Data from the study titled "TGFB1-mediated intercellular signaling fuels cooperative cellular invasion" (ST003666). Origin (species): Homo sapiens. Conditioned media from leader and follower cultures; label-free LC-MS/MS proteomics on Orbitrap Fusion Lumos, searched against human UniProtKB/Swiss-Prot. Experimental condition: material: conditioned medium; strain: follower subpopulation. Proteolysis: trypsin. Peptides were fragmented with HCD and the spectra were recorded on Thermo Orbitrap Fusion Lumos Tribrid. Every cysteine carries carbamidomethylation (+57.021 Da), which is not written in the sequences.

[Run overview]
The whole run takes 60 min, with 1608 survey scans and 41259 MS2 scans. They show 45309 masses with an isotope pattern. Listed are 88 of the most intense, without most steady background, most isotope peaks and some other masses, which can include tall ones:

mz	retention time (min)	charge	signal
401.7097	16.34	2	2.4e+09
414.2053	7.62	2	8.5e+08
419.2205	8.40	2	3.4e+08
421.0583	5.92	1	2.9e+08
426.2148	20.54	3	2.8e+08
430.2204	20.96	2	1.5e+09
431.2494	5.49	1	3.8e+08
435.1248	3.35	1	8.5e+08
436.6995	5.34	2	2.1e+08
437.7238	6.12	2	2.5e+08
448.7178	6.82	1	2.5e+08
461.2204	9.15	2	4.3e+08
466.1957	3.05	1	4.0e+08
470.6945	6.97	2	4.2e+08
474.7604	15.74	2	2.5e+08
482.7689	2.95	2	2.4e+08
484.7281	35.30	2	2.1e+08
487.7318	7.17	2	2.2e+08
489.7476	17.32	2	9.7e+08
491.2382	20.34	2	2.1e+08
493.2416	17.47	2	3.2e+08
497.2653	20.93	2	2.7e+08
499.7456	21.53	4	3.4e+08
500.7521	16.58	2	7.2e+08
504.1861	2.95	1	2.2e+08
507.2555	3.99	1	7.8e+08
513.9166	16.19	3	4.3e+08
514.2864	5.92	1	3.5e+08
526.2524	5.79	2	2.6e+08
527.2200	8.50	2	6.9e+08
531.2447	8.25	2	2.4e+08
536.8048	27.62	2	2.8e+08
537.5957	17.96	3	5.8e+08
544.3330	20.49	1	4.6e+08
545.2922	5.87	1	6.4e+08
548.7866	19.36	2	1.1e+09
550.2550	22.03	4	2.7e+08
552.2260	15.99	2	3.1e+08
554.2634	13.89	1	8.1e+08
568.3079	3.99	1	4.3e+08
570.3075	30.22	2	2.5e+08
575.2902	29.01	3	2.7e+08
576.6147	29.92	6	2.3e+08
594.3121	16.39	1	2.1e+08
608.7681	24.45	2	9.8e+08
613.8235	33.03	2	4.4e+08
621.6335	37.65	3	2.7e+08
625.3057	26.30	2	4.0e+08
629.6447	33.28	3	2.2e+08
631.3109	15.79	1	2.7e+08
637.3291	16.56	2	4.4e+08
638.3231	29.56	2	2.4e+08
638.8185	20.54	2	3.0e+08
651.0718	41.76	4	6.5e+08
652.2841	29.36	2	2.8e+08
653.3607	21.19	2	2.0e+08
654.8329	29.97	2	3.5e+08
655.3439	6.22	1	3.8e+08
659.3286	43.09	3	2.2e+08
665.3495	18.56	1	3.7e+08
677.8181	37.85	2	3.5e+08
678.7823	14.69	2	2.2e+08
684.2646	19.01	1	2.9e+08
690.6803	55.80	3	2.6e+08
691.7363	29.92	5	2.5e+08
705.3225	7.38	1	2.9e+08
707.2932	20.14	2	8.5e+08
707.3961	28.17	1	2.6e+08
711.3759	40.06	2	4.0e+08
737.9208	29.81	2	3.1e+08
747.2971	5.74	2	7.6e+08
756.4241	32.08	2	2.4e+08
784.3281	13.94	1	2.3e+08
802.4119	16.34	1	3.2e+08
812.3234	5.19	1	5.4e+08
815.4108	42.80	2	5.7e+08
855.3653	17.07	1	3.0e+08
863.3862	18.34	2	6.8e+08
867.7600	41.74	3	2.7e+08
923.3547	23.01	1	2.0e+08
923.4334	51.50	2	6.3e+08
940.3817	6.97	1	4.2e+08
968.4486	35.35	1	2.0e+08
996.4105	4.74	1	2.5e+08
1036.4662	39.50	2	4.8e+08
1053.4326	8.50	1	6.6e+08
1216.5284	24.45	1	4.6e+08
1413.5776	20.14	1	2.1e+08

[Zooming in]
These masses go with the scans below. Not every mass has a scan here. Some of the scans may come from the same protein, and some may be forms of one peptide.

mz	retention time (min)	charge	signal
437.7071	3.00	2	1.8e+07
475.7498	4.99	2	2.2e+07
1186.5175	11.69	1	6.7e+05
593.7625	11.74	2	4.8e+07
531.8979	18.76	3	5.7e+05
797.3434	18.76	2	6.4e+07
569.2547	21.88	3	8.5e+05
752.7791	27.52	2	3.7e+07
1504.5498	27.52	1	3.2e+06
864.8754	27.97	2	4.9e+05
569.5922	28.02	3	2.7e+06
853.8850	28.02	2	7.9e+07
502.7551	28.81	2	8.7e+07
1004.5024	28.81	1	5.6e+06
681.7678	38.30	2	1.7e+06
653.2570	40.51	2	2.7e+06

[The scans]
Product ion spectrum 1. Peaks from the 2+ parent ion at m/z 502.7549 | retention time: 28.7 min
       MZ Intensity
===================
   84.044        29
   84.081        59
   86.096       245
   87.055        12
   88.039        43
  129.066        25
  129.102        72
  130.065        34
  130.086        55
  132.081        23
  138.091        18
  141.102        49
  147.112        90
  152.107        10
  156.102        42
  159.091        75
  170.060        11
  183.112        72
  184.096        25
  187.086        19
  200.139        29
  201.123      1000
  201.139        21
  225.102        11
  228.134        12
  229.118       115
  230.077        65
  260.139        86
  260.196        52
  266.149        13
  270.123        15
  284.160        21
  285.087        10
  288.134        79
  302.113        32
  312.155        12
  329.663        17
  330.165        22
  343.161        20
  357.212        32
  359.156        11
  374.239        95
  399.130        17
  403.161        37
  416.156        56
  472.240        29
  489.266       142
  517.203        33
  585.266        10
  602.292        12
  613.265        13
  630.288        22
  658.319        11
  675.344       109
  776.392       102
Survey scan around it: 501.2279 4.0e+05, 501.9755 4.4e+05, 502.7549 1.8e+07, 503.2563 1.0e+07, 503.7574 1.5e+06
Candidate: DLTWDNLK
How sure: 0.99
From: Serotransferrin (TF, P02787)
Peak annotations: 201.123 is a2, 86.096 is immonium L/I, 489.266 is y4, 229.118 is b2, 675.344 is y5, 776.392 is y6, 374.239 is y3, 147.112 is y1, 260.139 is int TW-CO, 288.134 is int TW, 159.091 is immonium W, 129.102 is y1-H2O, 230.077 is int DN, 84.081 is immonium K-NH3, 416.156 is int WDN, 130.086 is y1-NH3, 260.196 is y2, 88.039 is a1, 403.161 is int TWD, 517.203 is int TWDN, 302.113 is int WD, 357.212 is y3-NH3, 200.139 is int NL-CO, 472.240 is y4-NH3, 330.165 is b3, 343.161 is int DNL, 329.663 is y5-NH3^2, 270.123 is int TW-H2O, 613.265 is b5-H2O, 87.055 is immonium N, 228.134 is int NL, 312.155 is b3-H2O, 658.319 is y5-NH3

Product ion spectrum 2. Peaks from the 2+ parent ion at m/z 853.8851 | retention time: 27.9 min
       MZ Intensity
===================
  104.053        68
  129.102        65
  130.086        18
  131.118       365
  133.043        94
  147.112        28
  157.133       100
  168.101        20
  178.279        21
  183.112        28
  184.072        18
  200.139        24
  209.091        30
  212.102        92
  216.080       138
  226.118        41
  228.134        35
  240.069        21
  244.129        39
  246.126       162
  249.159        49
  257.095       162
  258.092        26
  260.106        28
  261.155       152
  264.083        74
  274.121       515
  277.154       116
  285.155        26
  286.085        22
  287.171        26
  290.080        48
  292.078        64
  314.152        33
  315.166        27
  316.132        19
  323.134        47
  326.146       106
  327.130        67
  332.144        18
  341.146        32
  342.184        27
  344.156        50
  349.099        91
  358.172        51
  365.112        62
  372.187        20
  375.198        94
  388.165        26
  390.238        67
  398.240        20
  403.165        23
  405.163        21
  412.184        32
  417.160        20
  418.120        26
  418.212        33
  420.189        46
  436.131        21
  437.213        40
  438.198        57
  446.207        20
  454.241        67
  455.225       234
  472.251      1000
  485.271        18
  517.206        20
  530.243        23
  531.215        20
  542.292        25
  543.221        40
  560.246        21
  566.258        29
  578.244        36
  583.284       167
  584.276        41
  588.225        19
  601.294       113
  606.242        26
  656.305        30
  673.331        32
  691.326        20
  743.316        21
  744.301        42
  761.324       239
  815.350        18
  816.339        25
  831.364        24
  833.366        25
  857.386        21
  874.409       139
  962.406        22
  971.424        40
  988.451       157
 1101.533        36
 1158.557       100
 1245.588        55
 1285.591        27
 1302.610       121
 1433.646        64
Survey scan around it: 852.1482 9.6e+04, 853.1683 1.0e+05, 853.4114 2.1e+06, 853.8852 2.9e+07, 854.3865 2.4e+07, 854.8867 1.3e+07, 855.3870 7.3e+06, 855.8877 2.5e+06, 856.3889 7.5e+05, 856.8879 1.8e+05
Candidate: LCMGSGLNLCEPNNK
How sure: 0.99
From: Serotransferrin (TF, P02787)
Peak annotations: 472.251 is y4, 274.121 is b2, 761.324 is y6, 455.225 is y4-NH3, 583.284 is y5-H2O, 246.126 is a2, 988.451 is y8, 261.155 is y2, 874.409 is y7, 1302.610 is y12, 601.294 is y5, 326.146 is int PNN, 1158.557 is y10, 133.043 is immonium C(cam), 375.198 is y3, 212.102 is int PN, 349.099 is int CMG, 264.083 is int CM-CO, 104.053 is immonium M, 454.241 is y4-H2O, 129.102 is y1-H2O, 1433.646 is y13, 292.078 is int CM, 1245.588 is y11, 358.172 is y3-NH3, 290.080 is int CE, 323.134 is int EPN-H2O, 744.301 is y6-NH3, 971.424 is y8-NH3, 244.129 is y2-NH3, 578.244 is a6, 1101.533 is y9, 228.134 is int LN, 341.146 is int EPN, 147.112 is y1, 315.166 is int GSGL, 1285.591 is y12-NH3, 285.155 is int GLN, 606.242 is b6, 388.165 is int NLC, 833.366 is b8, 816.339 is b8-NH3, 200.139 is int LN-CO, 403.165 is int LCE, 436.131 is int CMGS, 857.386 is y7-NH3, 405.163 is b3, 743.316 is y6-H2O, 398.240 is int GLNL, 517.206 is int NLCE, 372.187 is int SGLN, 588.225 is b6-H2O, 130.086 is y1-NH3, 815.350 is b8-H2O

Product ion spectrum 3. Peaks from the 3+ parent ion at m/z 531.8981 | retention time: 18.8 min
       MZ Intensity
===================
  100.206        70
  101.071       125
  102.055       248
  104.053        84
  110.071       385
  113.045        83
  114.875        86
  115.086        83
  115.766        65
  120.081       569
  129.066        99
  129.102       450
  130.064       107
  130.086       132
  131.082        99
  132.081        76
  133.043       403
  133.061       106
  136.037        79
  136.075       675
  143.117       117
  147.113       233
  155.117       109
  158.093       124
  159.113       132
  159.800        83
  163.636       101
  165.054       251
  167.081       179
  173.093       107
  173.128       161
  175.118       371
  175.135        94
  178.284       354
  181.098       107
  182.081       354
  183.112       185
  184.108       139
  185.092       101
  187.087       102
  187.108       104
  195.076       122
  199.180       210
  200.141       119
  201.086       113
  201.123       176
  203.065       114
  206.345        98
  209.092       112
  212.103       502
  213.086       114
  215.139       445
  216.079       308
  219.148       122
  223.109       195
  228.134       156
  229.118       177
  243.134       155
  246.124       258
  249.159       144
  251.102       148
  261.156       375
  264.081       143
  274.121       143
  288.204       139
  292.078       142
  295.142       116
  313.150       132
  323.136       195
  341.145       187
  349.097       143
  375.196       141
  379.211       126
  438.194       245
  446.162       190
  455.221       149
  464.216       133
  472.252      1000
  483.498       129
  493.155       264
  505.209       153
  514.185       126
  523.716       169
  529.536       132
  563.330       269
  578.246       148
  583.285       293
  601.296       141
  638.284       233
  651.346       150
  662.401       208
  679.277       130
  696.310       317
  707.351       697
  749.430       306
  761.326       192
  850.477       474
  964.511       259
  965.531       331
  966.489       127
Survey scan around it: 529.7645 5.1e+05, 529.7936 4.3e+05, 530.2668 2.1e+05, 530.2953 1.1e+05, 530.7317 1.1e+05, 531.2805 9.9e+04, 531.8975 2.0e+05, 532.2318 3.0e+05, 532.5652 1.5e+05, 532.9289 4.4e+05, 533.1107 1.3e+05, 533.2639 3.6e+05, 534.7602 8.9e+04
Compared with scan 2, this peptide measures about 113.08 Da lighter. Shared peaks include that scan's y1, y2, y3, y4, y5 and y6. Moved by the same mass: that scan's b3 to 292.078 (b2 here), b6 to 493.155 (b5 here).
Candidate: CMGSGLNLCEPNNK
How sure: 0.99
From: Serotransferrin (TF, P02787)
Peak annotations: 472.252 is y4, 129.102 is y1-H2O, 133.043 is a1, 261.156 is y2, 583.285 is y5-H2O, 493.155 is b5, 102.055 is immonium E, 147.113 is y1, 761.326 is y6, 455.221 is y4-NH3, 264.081 is a2, 349.097 is b3, 292.078 is b2, 601.296 is y5, 375.196 is y3, 130.086 is y1-NH3, 131.082 is y2^2, 104.053 is immonium M

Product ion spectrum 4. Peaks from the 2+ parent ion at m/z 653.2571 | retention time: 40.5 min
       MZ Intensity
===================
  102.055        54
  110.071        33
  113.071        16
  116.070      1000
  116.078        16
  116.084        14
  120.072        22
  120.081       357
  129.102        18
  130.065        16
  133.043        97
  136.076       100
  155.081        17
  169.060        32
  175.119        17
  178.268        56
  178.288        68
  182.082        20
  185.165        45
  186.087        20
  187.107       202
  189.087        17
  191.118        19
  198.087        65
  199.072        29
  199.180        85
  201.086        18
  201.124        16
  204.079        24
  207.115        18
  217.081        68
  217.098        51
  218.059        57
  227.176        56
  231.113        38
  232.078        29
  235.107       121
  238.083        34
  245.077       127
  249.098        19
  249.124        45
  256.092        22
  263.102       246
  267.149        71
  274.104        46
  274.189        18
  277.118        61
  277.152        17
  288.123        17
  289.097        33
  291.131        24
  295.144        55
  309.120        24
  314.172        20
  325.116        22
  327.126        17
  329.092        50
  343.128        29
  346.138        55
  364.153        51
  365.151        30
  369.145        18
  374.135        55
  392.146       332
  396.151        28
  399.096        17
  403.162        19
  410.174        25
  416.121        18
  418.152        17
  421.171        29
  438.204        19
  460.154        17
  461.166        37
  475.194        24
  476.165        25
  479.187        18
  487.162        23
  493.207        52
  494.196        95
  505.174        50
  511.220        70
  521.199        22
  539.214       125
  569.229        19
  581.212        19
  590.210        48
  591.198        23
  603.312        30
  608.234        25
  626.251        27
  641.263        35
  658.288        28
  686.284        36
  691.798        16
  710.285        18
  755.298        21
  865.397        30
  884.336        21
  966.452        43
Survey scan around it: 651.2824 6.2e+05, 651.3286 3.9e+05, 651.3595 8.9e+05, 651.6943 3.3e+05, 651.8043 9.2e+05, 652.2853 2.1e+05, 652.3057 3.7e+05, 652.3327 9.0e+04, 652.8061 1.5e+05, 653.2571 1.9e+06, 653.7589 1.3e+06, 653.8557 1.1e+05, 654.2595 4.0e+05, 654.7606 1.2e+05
Candidate: FDEFFSEGCAP
How sure: 0.99
From: Serotransferrin (TF, P02787)
Peak annotations: 116.070 is y1, 120.081 is immonium F, 392.146 is b3, 263.102 is b2, 187.107 is y2, 245.077 is int DE, 539.214 is b4, 235.107 is a2, 133.043 is immonium C(cam), 267.149 is int FF-CO, 511.220 is a4, 217.081 is int SE, 277.118 is int EF, 218.059 is int GC, 374.135 is b3-H2O, 295.144 is int FF, 102.055 is immonium E, 364.153 is a3, 274.104 is int SEG, 249.124 is int EF-CO, 686.284 is b5, 289.097 is int GCA, 199.072 is int SE-H2O, 421.171 is int FSEG, 658.288 is a5, 256.092 is int SEG-H2O, 521.199 is b4-H2O, 755.298 is b6-H2O, 189.087 is int SE-CO

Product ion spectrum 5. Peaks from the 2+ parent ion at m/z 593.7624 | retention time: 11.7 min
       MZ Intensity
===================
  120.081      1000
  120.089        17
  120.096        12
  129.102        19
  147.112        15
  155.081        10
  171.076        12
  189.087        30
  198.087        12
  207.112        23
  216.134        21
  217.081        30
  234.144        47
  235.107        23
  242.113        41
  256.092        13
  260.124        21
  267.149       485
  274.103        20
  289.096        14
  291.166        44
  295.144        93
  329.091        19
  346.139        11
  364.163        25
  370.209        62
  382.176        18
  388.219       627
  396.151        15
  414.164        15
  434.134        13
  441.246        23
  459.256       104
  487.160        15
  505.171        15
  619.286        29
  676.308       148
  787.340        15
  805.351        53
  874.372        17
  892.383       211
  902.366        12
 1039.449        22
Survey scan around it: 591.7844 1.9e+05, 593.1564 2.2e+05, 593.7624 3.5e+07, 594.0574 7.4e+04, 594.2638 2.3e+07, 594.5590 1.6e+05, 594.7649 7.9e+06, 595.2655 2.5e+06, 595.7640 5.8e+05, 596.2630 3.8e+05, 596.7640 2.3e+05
Candidate: FFSEGCAPGSK
How sure: 0.99
From: Serotransferrin (TF, P02787)
Peak annotations: 120.081 is immonium F, 388.219 is y4, 267.149 is a2, 892.383 is y9, 676.308 is y7, 459.256 is y5, 295.144 is b2, 370.209 is y4-H2O, 805.351 is y8, 234.144 is y2, 291.166 is y3, 242.113 is int PGS, 189.087 is int SE-CO, 217.081 is int SE, 619.286 is y6, 364.163 is b3-H2O, 207.112 is int FS-CO, 235.107 is int FS, 441.246 is y5-H2O, 1039.449 is y10, 216.134 is y2-H2O, 274.103 is int SEG, 129.102 is y1-H2O, 382.176 is b3, 874.372 is y9-H2O, 787.340 is y8-H2O, 147.112 is y1, 289.096 is int GCA, 256.092 is int SEG-H2O, 434.134 is int SEGC, 155.081 is int PG

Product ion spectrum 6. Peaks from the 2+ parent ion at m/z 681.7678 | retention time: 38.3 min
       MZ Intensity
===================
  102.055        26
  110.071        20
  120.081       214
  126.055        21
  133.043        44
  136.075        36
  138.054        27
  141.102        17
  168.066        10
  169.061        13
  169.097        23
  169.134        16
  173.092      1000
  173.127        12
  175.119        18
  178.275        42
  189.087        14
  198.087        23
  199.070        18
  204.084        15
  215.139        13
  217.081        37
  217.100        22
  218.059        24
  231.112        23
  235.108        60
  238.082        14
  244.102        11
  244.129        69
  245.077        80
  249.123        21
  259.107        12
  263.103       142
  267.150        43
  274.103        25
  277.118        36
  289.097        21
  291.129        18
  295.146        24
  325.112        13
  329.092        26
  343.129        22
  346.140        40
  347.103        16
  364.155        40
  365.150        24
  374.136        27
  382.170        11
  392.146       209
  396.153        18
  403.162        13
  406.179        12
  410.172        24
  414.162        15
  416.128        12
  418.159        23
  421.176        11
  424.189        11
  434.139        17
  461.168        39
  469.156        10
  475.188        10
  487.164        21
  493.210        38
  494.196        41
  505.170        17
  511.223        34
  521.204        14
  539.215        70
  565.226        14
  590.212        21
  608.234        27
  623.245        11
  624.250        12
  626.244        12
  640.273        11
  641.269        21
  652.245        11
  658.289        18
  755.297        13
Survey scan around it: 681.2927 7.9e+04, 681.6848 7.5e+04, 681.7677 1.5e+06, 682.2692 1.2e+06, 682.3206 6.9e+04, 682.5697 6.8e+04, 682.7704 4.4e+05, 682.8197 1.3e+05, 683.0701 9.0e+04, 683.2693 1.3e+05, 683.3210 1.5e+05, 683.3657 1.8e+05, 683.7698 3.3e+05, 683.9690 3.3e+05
Relative to scan 4, the neutral mass is about 57.02 Da heavier. Recurring here: scan 4's b2, b3 and b4. Moved by the same mass: scan 4's y1 to 173.092 (y2 here), y2 to 244.129 (y3 here).
Candidate: FDEFFSEGCAPG
How sure: 0.99
From: Serotransferrin (TF, P02787)
Peak annotations: 173.092 is y2, 120.081 is immonium F, 392.146 is b3, 263.103 is b2, 245.077 is int DE, 539.215 is b4, 244.129 is y3, 235.108 is a2, 133.043 is immonium C(cam), 267.150 is int FF-CO, 364.155 is a3, 217.081 is int SE, 277.118 is int EF, 374.136 is b3-H2O, 102.055 is immonium E, 329.092 is int EGC-H2O, 274.103 is int SEG, 218.059 is int GC, 295.146 is int FF, 169.097 is int AP, 289.097 is int GCA, 249.123 is int EF-CO, 199.070 is int SE-H2O, 141.102 is int AP-CO, 347.103 is int EGC, 189.087 is int SE-CO, 521.204 is b4-H2O, 755.297 is b6-H2O, 259.107 is int EF-H2O, 406.179 is int EFF-H2O, 424.189 is int EFF

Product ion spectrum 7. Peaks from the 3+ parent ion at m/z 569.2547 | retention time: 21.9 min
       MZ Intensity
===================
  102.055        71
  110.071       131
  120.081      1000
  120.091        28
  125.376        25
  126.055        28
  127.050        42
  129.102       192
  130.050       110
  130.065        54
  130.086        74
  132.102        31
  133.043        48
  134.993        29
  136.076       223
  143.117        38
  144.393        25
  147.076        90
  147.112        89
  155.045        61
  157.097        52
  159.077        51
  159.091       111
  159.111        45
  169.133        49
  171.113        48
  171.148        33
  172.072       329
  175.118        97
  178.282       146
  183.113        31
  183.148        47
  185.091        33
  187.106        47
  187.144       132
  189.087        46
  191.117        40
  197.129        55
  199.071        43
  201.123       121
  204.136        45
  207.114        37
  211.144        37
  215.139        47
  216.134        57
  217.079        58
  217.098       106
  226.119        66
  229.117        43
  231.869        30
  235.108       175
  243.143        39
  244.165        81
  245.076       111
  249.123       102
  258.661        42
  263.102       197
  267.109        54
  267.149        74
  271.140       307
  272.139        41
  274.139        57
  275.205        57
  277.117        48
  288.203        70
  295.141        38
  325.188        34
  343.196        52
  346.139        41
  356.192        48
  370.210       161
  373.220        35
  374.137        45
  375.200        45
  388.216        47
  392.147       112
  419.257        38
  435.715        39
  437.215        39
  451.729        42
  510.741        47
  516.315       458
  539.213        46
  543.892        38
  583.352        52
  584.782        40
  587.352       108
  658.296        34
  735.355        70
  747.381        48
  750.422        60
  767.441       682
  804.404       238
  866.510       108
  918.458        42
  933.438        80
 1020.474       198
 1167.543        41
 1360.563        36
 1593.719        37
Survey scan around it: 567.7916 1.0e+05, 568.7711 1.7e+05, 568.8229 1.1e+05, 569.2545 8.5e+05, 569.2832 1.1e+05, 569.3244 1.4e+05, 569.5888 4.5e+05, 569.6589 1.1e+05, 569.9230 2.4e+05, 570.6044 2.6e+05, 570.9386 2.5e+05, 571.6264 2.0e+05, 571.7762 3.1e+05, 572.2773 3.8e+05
Compared with scan 6, this peptide measures about 343.22 Da heavier. The peaks in common include scan 6's b2, b3 and b4. Moved by the same mass: that scan's y2 to 516.315 (y5 here), y3 to 587.352 (y6 here).
Candidate: FDEFFSEGCAPGSKK
How sure: 0.99
From: Serotransferrin (TF, P02787)
Peak annotations: 120.081 is immonium F, 516.315 is y5, 804.404 is y8, 1020.474 is y10, 263.102 is b2, 129.102 is y1-H2O, 235.108 is a2, 370.210 is int PGSK, 392.147 is b3, 587.352 is y6, 147.112 is y1, 933.438 is y9, 130.086 is y1-NH3, 102.055 is immonium E, 226.119 is int APG, 275.205 is y2, 133.043 is immonium C(cam), 747.381 is y7, 510.741 is y10^2, 539.213 is b4, 374.137 is b3-H2O, 258.661 is y5^2, 1167.543 is y11, 419.257 is y4

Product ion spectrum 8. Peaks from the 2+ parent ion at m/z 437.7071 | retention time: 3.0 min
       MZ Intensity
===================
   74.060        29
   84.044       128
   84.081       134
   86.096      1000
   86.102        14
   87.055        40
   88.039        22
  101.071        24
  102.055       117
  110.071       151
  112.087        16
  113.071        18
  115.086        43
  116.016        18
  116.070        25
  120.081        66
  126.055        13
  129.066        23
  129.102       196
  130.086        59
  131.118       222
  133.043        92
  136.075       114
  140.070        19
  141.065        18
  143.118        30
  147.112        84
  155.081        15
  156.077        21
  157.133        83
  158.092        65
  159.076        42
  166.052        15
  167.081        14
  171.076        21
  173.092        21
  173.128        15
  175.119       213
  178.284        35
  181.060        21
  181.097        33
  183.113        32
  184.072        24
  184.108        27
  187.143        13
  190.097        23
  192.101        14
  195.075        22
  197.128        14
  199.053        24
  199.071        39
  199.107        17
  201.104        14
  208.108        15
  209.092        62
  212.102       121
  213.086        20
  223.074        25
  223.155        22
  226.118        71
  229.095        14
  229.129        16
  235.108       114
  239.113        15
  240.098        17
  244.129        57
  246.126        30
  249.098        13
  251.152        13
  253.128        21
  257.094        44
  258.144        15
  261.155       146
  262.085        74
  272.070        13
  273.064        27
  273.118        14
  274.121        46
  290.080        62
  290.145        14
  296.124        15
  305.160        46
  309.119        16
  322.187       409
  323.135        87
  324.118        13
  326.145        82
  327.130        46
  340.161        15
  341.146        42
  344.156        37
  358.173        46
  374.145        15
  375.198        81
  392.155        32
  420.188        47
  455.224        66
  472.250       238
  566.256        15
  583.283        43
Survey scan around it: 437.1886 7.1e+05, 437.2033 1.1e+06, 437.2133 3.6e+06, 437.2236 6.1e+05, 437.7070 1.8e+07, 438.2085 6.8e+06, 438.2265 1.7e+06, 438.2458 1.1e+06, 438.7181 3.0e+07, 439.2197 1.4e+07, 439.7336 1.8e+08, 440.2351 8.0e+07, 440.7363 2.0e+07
Against scan 3, the neutral mass is about 719.27 Da lighter. Shared peaks include that scan's y1, y2, y3 and y4.
Candidate: LCEPNNK
How sure: 0.98
From: Serotransferrin (TF, P02787)
Peak annotations: 86.096 is immonium L/I, 472.250 is y4, 129.102 is y1-H2O, 261.155 is y2, 84.081 is immonium K-NH3, 84.044 is immonium E-H2O, 102.055 is immonium E, 133.043 is immonium C(cam), 323.135 is int EPN-H2O, 147.112 is y1, 326.145 is int PNN, 375.198 is y3, 455.224 is y4-NH3, 130.086 is y1-NH3, 244.129 is y2-NH3, 358.173 is y3-NH3, 274.121 is b2, 583.283 is y5-H2O, 341.146 is int EPN, 87.055 is immonium N, 246.126 is a2

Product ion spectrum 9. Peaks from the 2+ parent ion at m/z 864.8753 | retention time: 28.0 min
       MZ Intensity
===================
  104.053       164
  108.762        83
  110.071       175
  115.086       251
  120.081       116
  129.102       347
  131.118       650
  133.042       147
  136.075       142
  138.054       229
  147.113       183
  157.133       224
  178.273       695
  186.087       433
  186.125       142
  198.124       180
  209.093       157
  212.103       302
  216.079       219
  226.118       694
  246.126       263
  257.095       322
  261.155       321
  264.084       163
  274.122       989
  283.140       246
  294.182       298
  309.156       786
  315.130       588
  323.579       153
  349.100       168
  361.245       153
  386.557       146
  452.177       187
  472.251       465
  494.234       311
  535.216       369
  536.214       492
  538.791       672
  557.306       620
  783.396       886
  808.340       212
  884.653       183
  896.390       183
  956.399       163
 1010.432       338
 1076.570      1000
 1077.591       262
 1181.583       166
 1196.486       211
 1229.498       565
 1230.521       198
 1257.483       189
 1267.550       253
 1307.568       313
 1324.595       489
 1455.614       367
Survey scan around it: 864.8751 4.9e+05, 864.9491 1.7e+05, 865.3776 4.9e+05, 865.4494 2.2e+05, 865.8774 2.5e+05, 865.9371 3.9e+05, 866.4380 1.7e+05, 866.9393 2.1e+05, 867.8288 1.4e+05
Relative to scan 2, the neutral mass is about 21.98 Da heavier. Recurring here: scan 2's b2, y1, y2 and y4. Shifted by that mass: scan 2's y7 to 896.390, y8 to 1010.432, y11 to 1267.550, y12 to 1324.595, y13 to 1455.614.
Candidate: LCMGSGLNLCEPNNK + a sodium ion in place of a proton (+21.982 Da) (site open)
How sure: 0.90
From: Serotransferrin (TF, P02787)
Peak annotations: 274.122 is b2, 1324.595 is y12, 472.251 is y4, 1455.614 is y13, 129.102 is y1-H2O, 1010.432 is y8, 261.155 is y2, 1307.568 is y12-NH3, 246.126 is a2, 1267.550 is y11, 808.340 is y14^2, 1257.483 is b11, 896.390 is y7, 147.113 is y1, 349.100 is int CMG, 104.053 is immonium M, 133.042 is immonium C(cam)

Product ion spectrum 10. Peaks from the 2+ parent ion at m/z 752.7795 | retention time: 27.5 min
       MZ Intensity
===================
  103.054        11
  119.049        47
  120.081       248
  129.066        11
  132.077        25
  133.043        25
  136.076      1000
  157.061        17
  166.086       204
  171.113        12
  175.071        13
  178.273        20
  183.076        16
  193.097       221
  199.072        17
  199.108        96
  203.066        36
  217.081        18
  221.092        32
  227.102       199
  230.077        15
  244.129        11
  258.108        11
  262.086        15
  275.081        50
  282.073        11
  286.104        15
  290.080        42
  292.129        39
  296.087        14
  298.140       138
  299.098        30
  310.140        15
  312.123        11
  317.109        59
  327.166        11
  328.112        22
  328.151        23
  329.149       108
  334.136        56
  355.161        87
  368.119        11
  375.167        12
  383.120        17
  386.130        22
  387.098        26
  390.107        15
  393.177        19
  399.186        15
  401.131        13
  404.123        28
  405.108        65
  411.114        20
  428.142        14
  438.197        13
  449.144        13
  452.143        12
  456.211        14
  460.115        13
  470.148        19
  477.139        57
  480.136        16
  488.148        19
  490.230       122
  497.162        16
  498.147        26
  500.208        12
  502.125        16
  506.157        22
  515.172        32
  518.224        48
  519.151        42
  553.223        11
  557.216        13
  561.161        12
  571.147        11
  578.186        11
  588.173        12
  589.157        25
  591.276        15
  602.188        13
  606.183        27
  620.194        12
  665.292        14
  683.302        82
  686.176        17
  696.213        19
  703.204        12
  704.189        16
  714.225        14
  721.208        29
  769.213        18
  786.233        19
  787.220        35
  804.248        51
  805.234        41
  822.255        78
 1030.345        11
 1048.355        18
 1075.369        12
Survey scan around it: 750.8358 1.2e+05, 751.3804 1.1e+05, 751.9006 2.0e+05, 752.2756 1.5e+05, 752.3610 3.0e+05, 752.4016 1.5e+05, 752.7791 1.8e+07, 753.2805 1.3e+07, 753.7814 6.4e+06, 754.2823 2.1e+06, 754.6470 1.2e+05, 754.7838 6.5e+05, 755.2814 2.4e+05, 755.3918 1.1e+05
Candidate: SDNCEDTPEAGYF
How sure: 0.99
From: Serotransferrin (TF, P02787)
Peak annotations: 136.076 is immonium Y, 120.081 is immonium F, 193.097 is int GY-CO, 166.086 is y1, 227.102 is int PE, 298.140 is int PEA, 329.149 is y2, 199.108 is int TP, 355.161 is int PEAG, 683.302 is y6, 822.255 is b7, 405.108 is int CED, 317.109 is b3, 477.139 is b4, 804.248 is b7-H2O, 275.081 is int NC, 518.224 is int PEAGY, 519.151 is int DNCE, 290.080 is int CE, 805.234 is b7-NH3, 292.129 is int AGY, 203.066 is b2, 221.092 is int GY, 299.098 is b3-H2O, 721.208 is b6, 404.123 is int NCE, 606.183 is b5, 387.098 is int CED-H2O, 133.043 is immonium C(cam), 589.157 is b5-NH3, 328.151 is int TPE, 506.157 is int CEDT, 1048.355 is b9, 217.081 is int DT, 199.072 is int DT-H2O, 704.189 is b6-NH3, 399.186 is int TPEA, 230.077 is int DN, 262.086 is int CE-CO, 310.140 is int TPE-H2O, 390.107 is int DNC, 665.292 is y6-H2O, 175.071 is a2, 460.115 is b4-NH3, 449.144 is a4, 703.204 is b6-H2O, 588.173 is b5-H2O, 171.113 is int TP-CO, 129.066 is int AG, 258.108 is int EAG, 578.186 is a5, 1030.345 is b9-H2O

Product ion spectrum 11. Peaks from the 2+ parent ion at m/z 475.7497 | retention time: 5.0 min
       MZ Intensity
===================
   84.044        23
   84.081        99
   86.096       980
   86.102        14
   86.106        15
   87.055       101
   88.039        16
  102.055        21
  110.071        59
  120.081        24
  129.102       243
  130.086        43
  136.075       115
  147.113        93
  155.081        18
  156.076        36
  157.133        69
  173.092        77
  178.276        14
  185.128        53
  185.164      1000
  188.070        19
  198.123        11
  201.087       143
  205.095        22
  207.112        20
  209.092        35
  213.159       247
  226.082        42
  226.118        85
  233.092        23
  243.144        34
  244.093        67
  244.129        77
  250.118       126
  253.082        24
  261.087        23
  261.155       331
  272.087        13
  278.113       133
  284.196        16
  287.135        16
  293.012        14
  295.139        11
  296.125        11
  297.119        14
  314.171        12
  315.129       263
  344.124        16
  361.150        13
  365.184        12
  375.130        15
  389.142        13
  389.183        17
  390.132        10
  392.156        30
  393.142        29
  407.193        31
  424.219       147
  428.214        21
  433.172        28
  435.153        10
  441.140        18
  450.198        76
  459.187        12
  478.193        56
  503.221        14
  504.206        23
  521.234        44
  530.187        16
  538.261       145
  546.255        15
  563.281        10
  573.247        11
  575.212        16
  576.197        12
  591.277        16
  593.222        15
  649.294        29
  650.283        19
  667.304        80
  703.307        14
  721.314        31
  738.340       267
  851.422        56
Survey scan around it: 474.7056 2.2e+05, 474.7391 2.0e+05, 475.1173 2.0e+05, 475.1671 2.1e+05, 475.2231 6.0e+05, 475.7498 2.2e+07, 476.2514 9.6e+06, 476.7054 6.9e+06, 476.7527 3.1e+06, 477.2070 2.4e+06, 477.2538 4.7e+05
Candidate: VLAENYNK
How sure: 0.99
From: Serotransferrin (TF, P02787)
Peak annotations: 185.164 is a2, 86.096 is immonium L/I, 261.155 is y2, 738.340 is y6, 315.129 is int AEN, 213.159 is b2, 129.102 is y1-H2O, 424.219 is y3, 538.261 is y4, 201.087 is int AE, 278.113 is int NY, 250.118 is int NY-CO, 136.075 is immonium Y, 87.055 is immonium N, 84.081 is immonium K-NH3, 147.113 is y1, 667.304 is y5, 244.129 is y2-NH3, 173.092 is int AE-CO, 157.133 is int LA-CO, 244.093 is int EN, 478.193 is int AENY, 851.422 is y7, 185.128 is int LA, 521.234 is y4-NH3, 130.086 is y1-NH3, 226.082 is int EN-H2O, 243.144 is y2-H2O, 407.193 is y3-NH3, 721.314 is y6-NH3, 392.156 is int NYN, 649.294 is y5-H2O, 84.044 is immonium E-H2O, 428.214 is int LAEN, 102.055 is immonium E, 650.283 is y5-NH3, 284.196 is b3, 297.119 is int AEN-H2O, 314.171 is int LAE

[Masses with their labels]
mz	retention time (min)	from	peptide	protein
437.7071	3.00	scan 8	LCEPNNK	TF
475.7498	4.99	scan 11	VLAENYNK	TF
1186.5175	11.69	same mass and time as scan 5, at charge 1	FFSEGCAPGSK	TF
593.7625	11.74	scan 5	FFSEGCAPGSK	TF
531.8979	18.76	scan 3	CMGSGLNLCEPNNK	TF
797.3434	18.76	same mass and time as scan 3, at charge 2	CMGSGLNLCEPNNK	TF
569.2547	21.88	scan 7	FDEFFSEGCAPGSKK	TF
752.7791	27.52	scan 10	SDNCEDTPEAGYF	TF
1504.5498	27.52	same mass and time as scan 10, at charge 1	SDNCEDTPEAGYF	TF
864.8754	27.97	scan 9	LCMGSGLNLCEPNNK, carrying a sodium ion in place of a proton (+21.982 Da) at an undetermined site	TF
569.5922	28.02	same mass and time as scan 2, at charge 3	LCMGSGLNLCEPNNK	TF
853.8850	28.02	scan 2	LCMGSGLNLCEPNNK	TF
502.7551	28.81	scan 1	DLTWDNLK	TF
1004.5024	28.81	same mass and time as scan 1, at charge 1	DLTWDNLK	TF
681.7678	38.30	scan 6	FDEFFSEGCAPG	TF
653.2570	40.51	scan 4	FDEFFSEGCAP	TF

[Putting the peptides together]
- Scans 1, 2, 3, 4, 5, 6, 7, 8, 9, 10 and 11: 10 peptides of Serotransferrin (TF, P02787). These scans cover residues 426-446, 457-464, 495-509 and 516-530 of its 698 residues.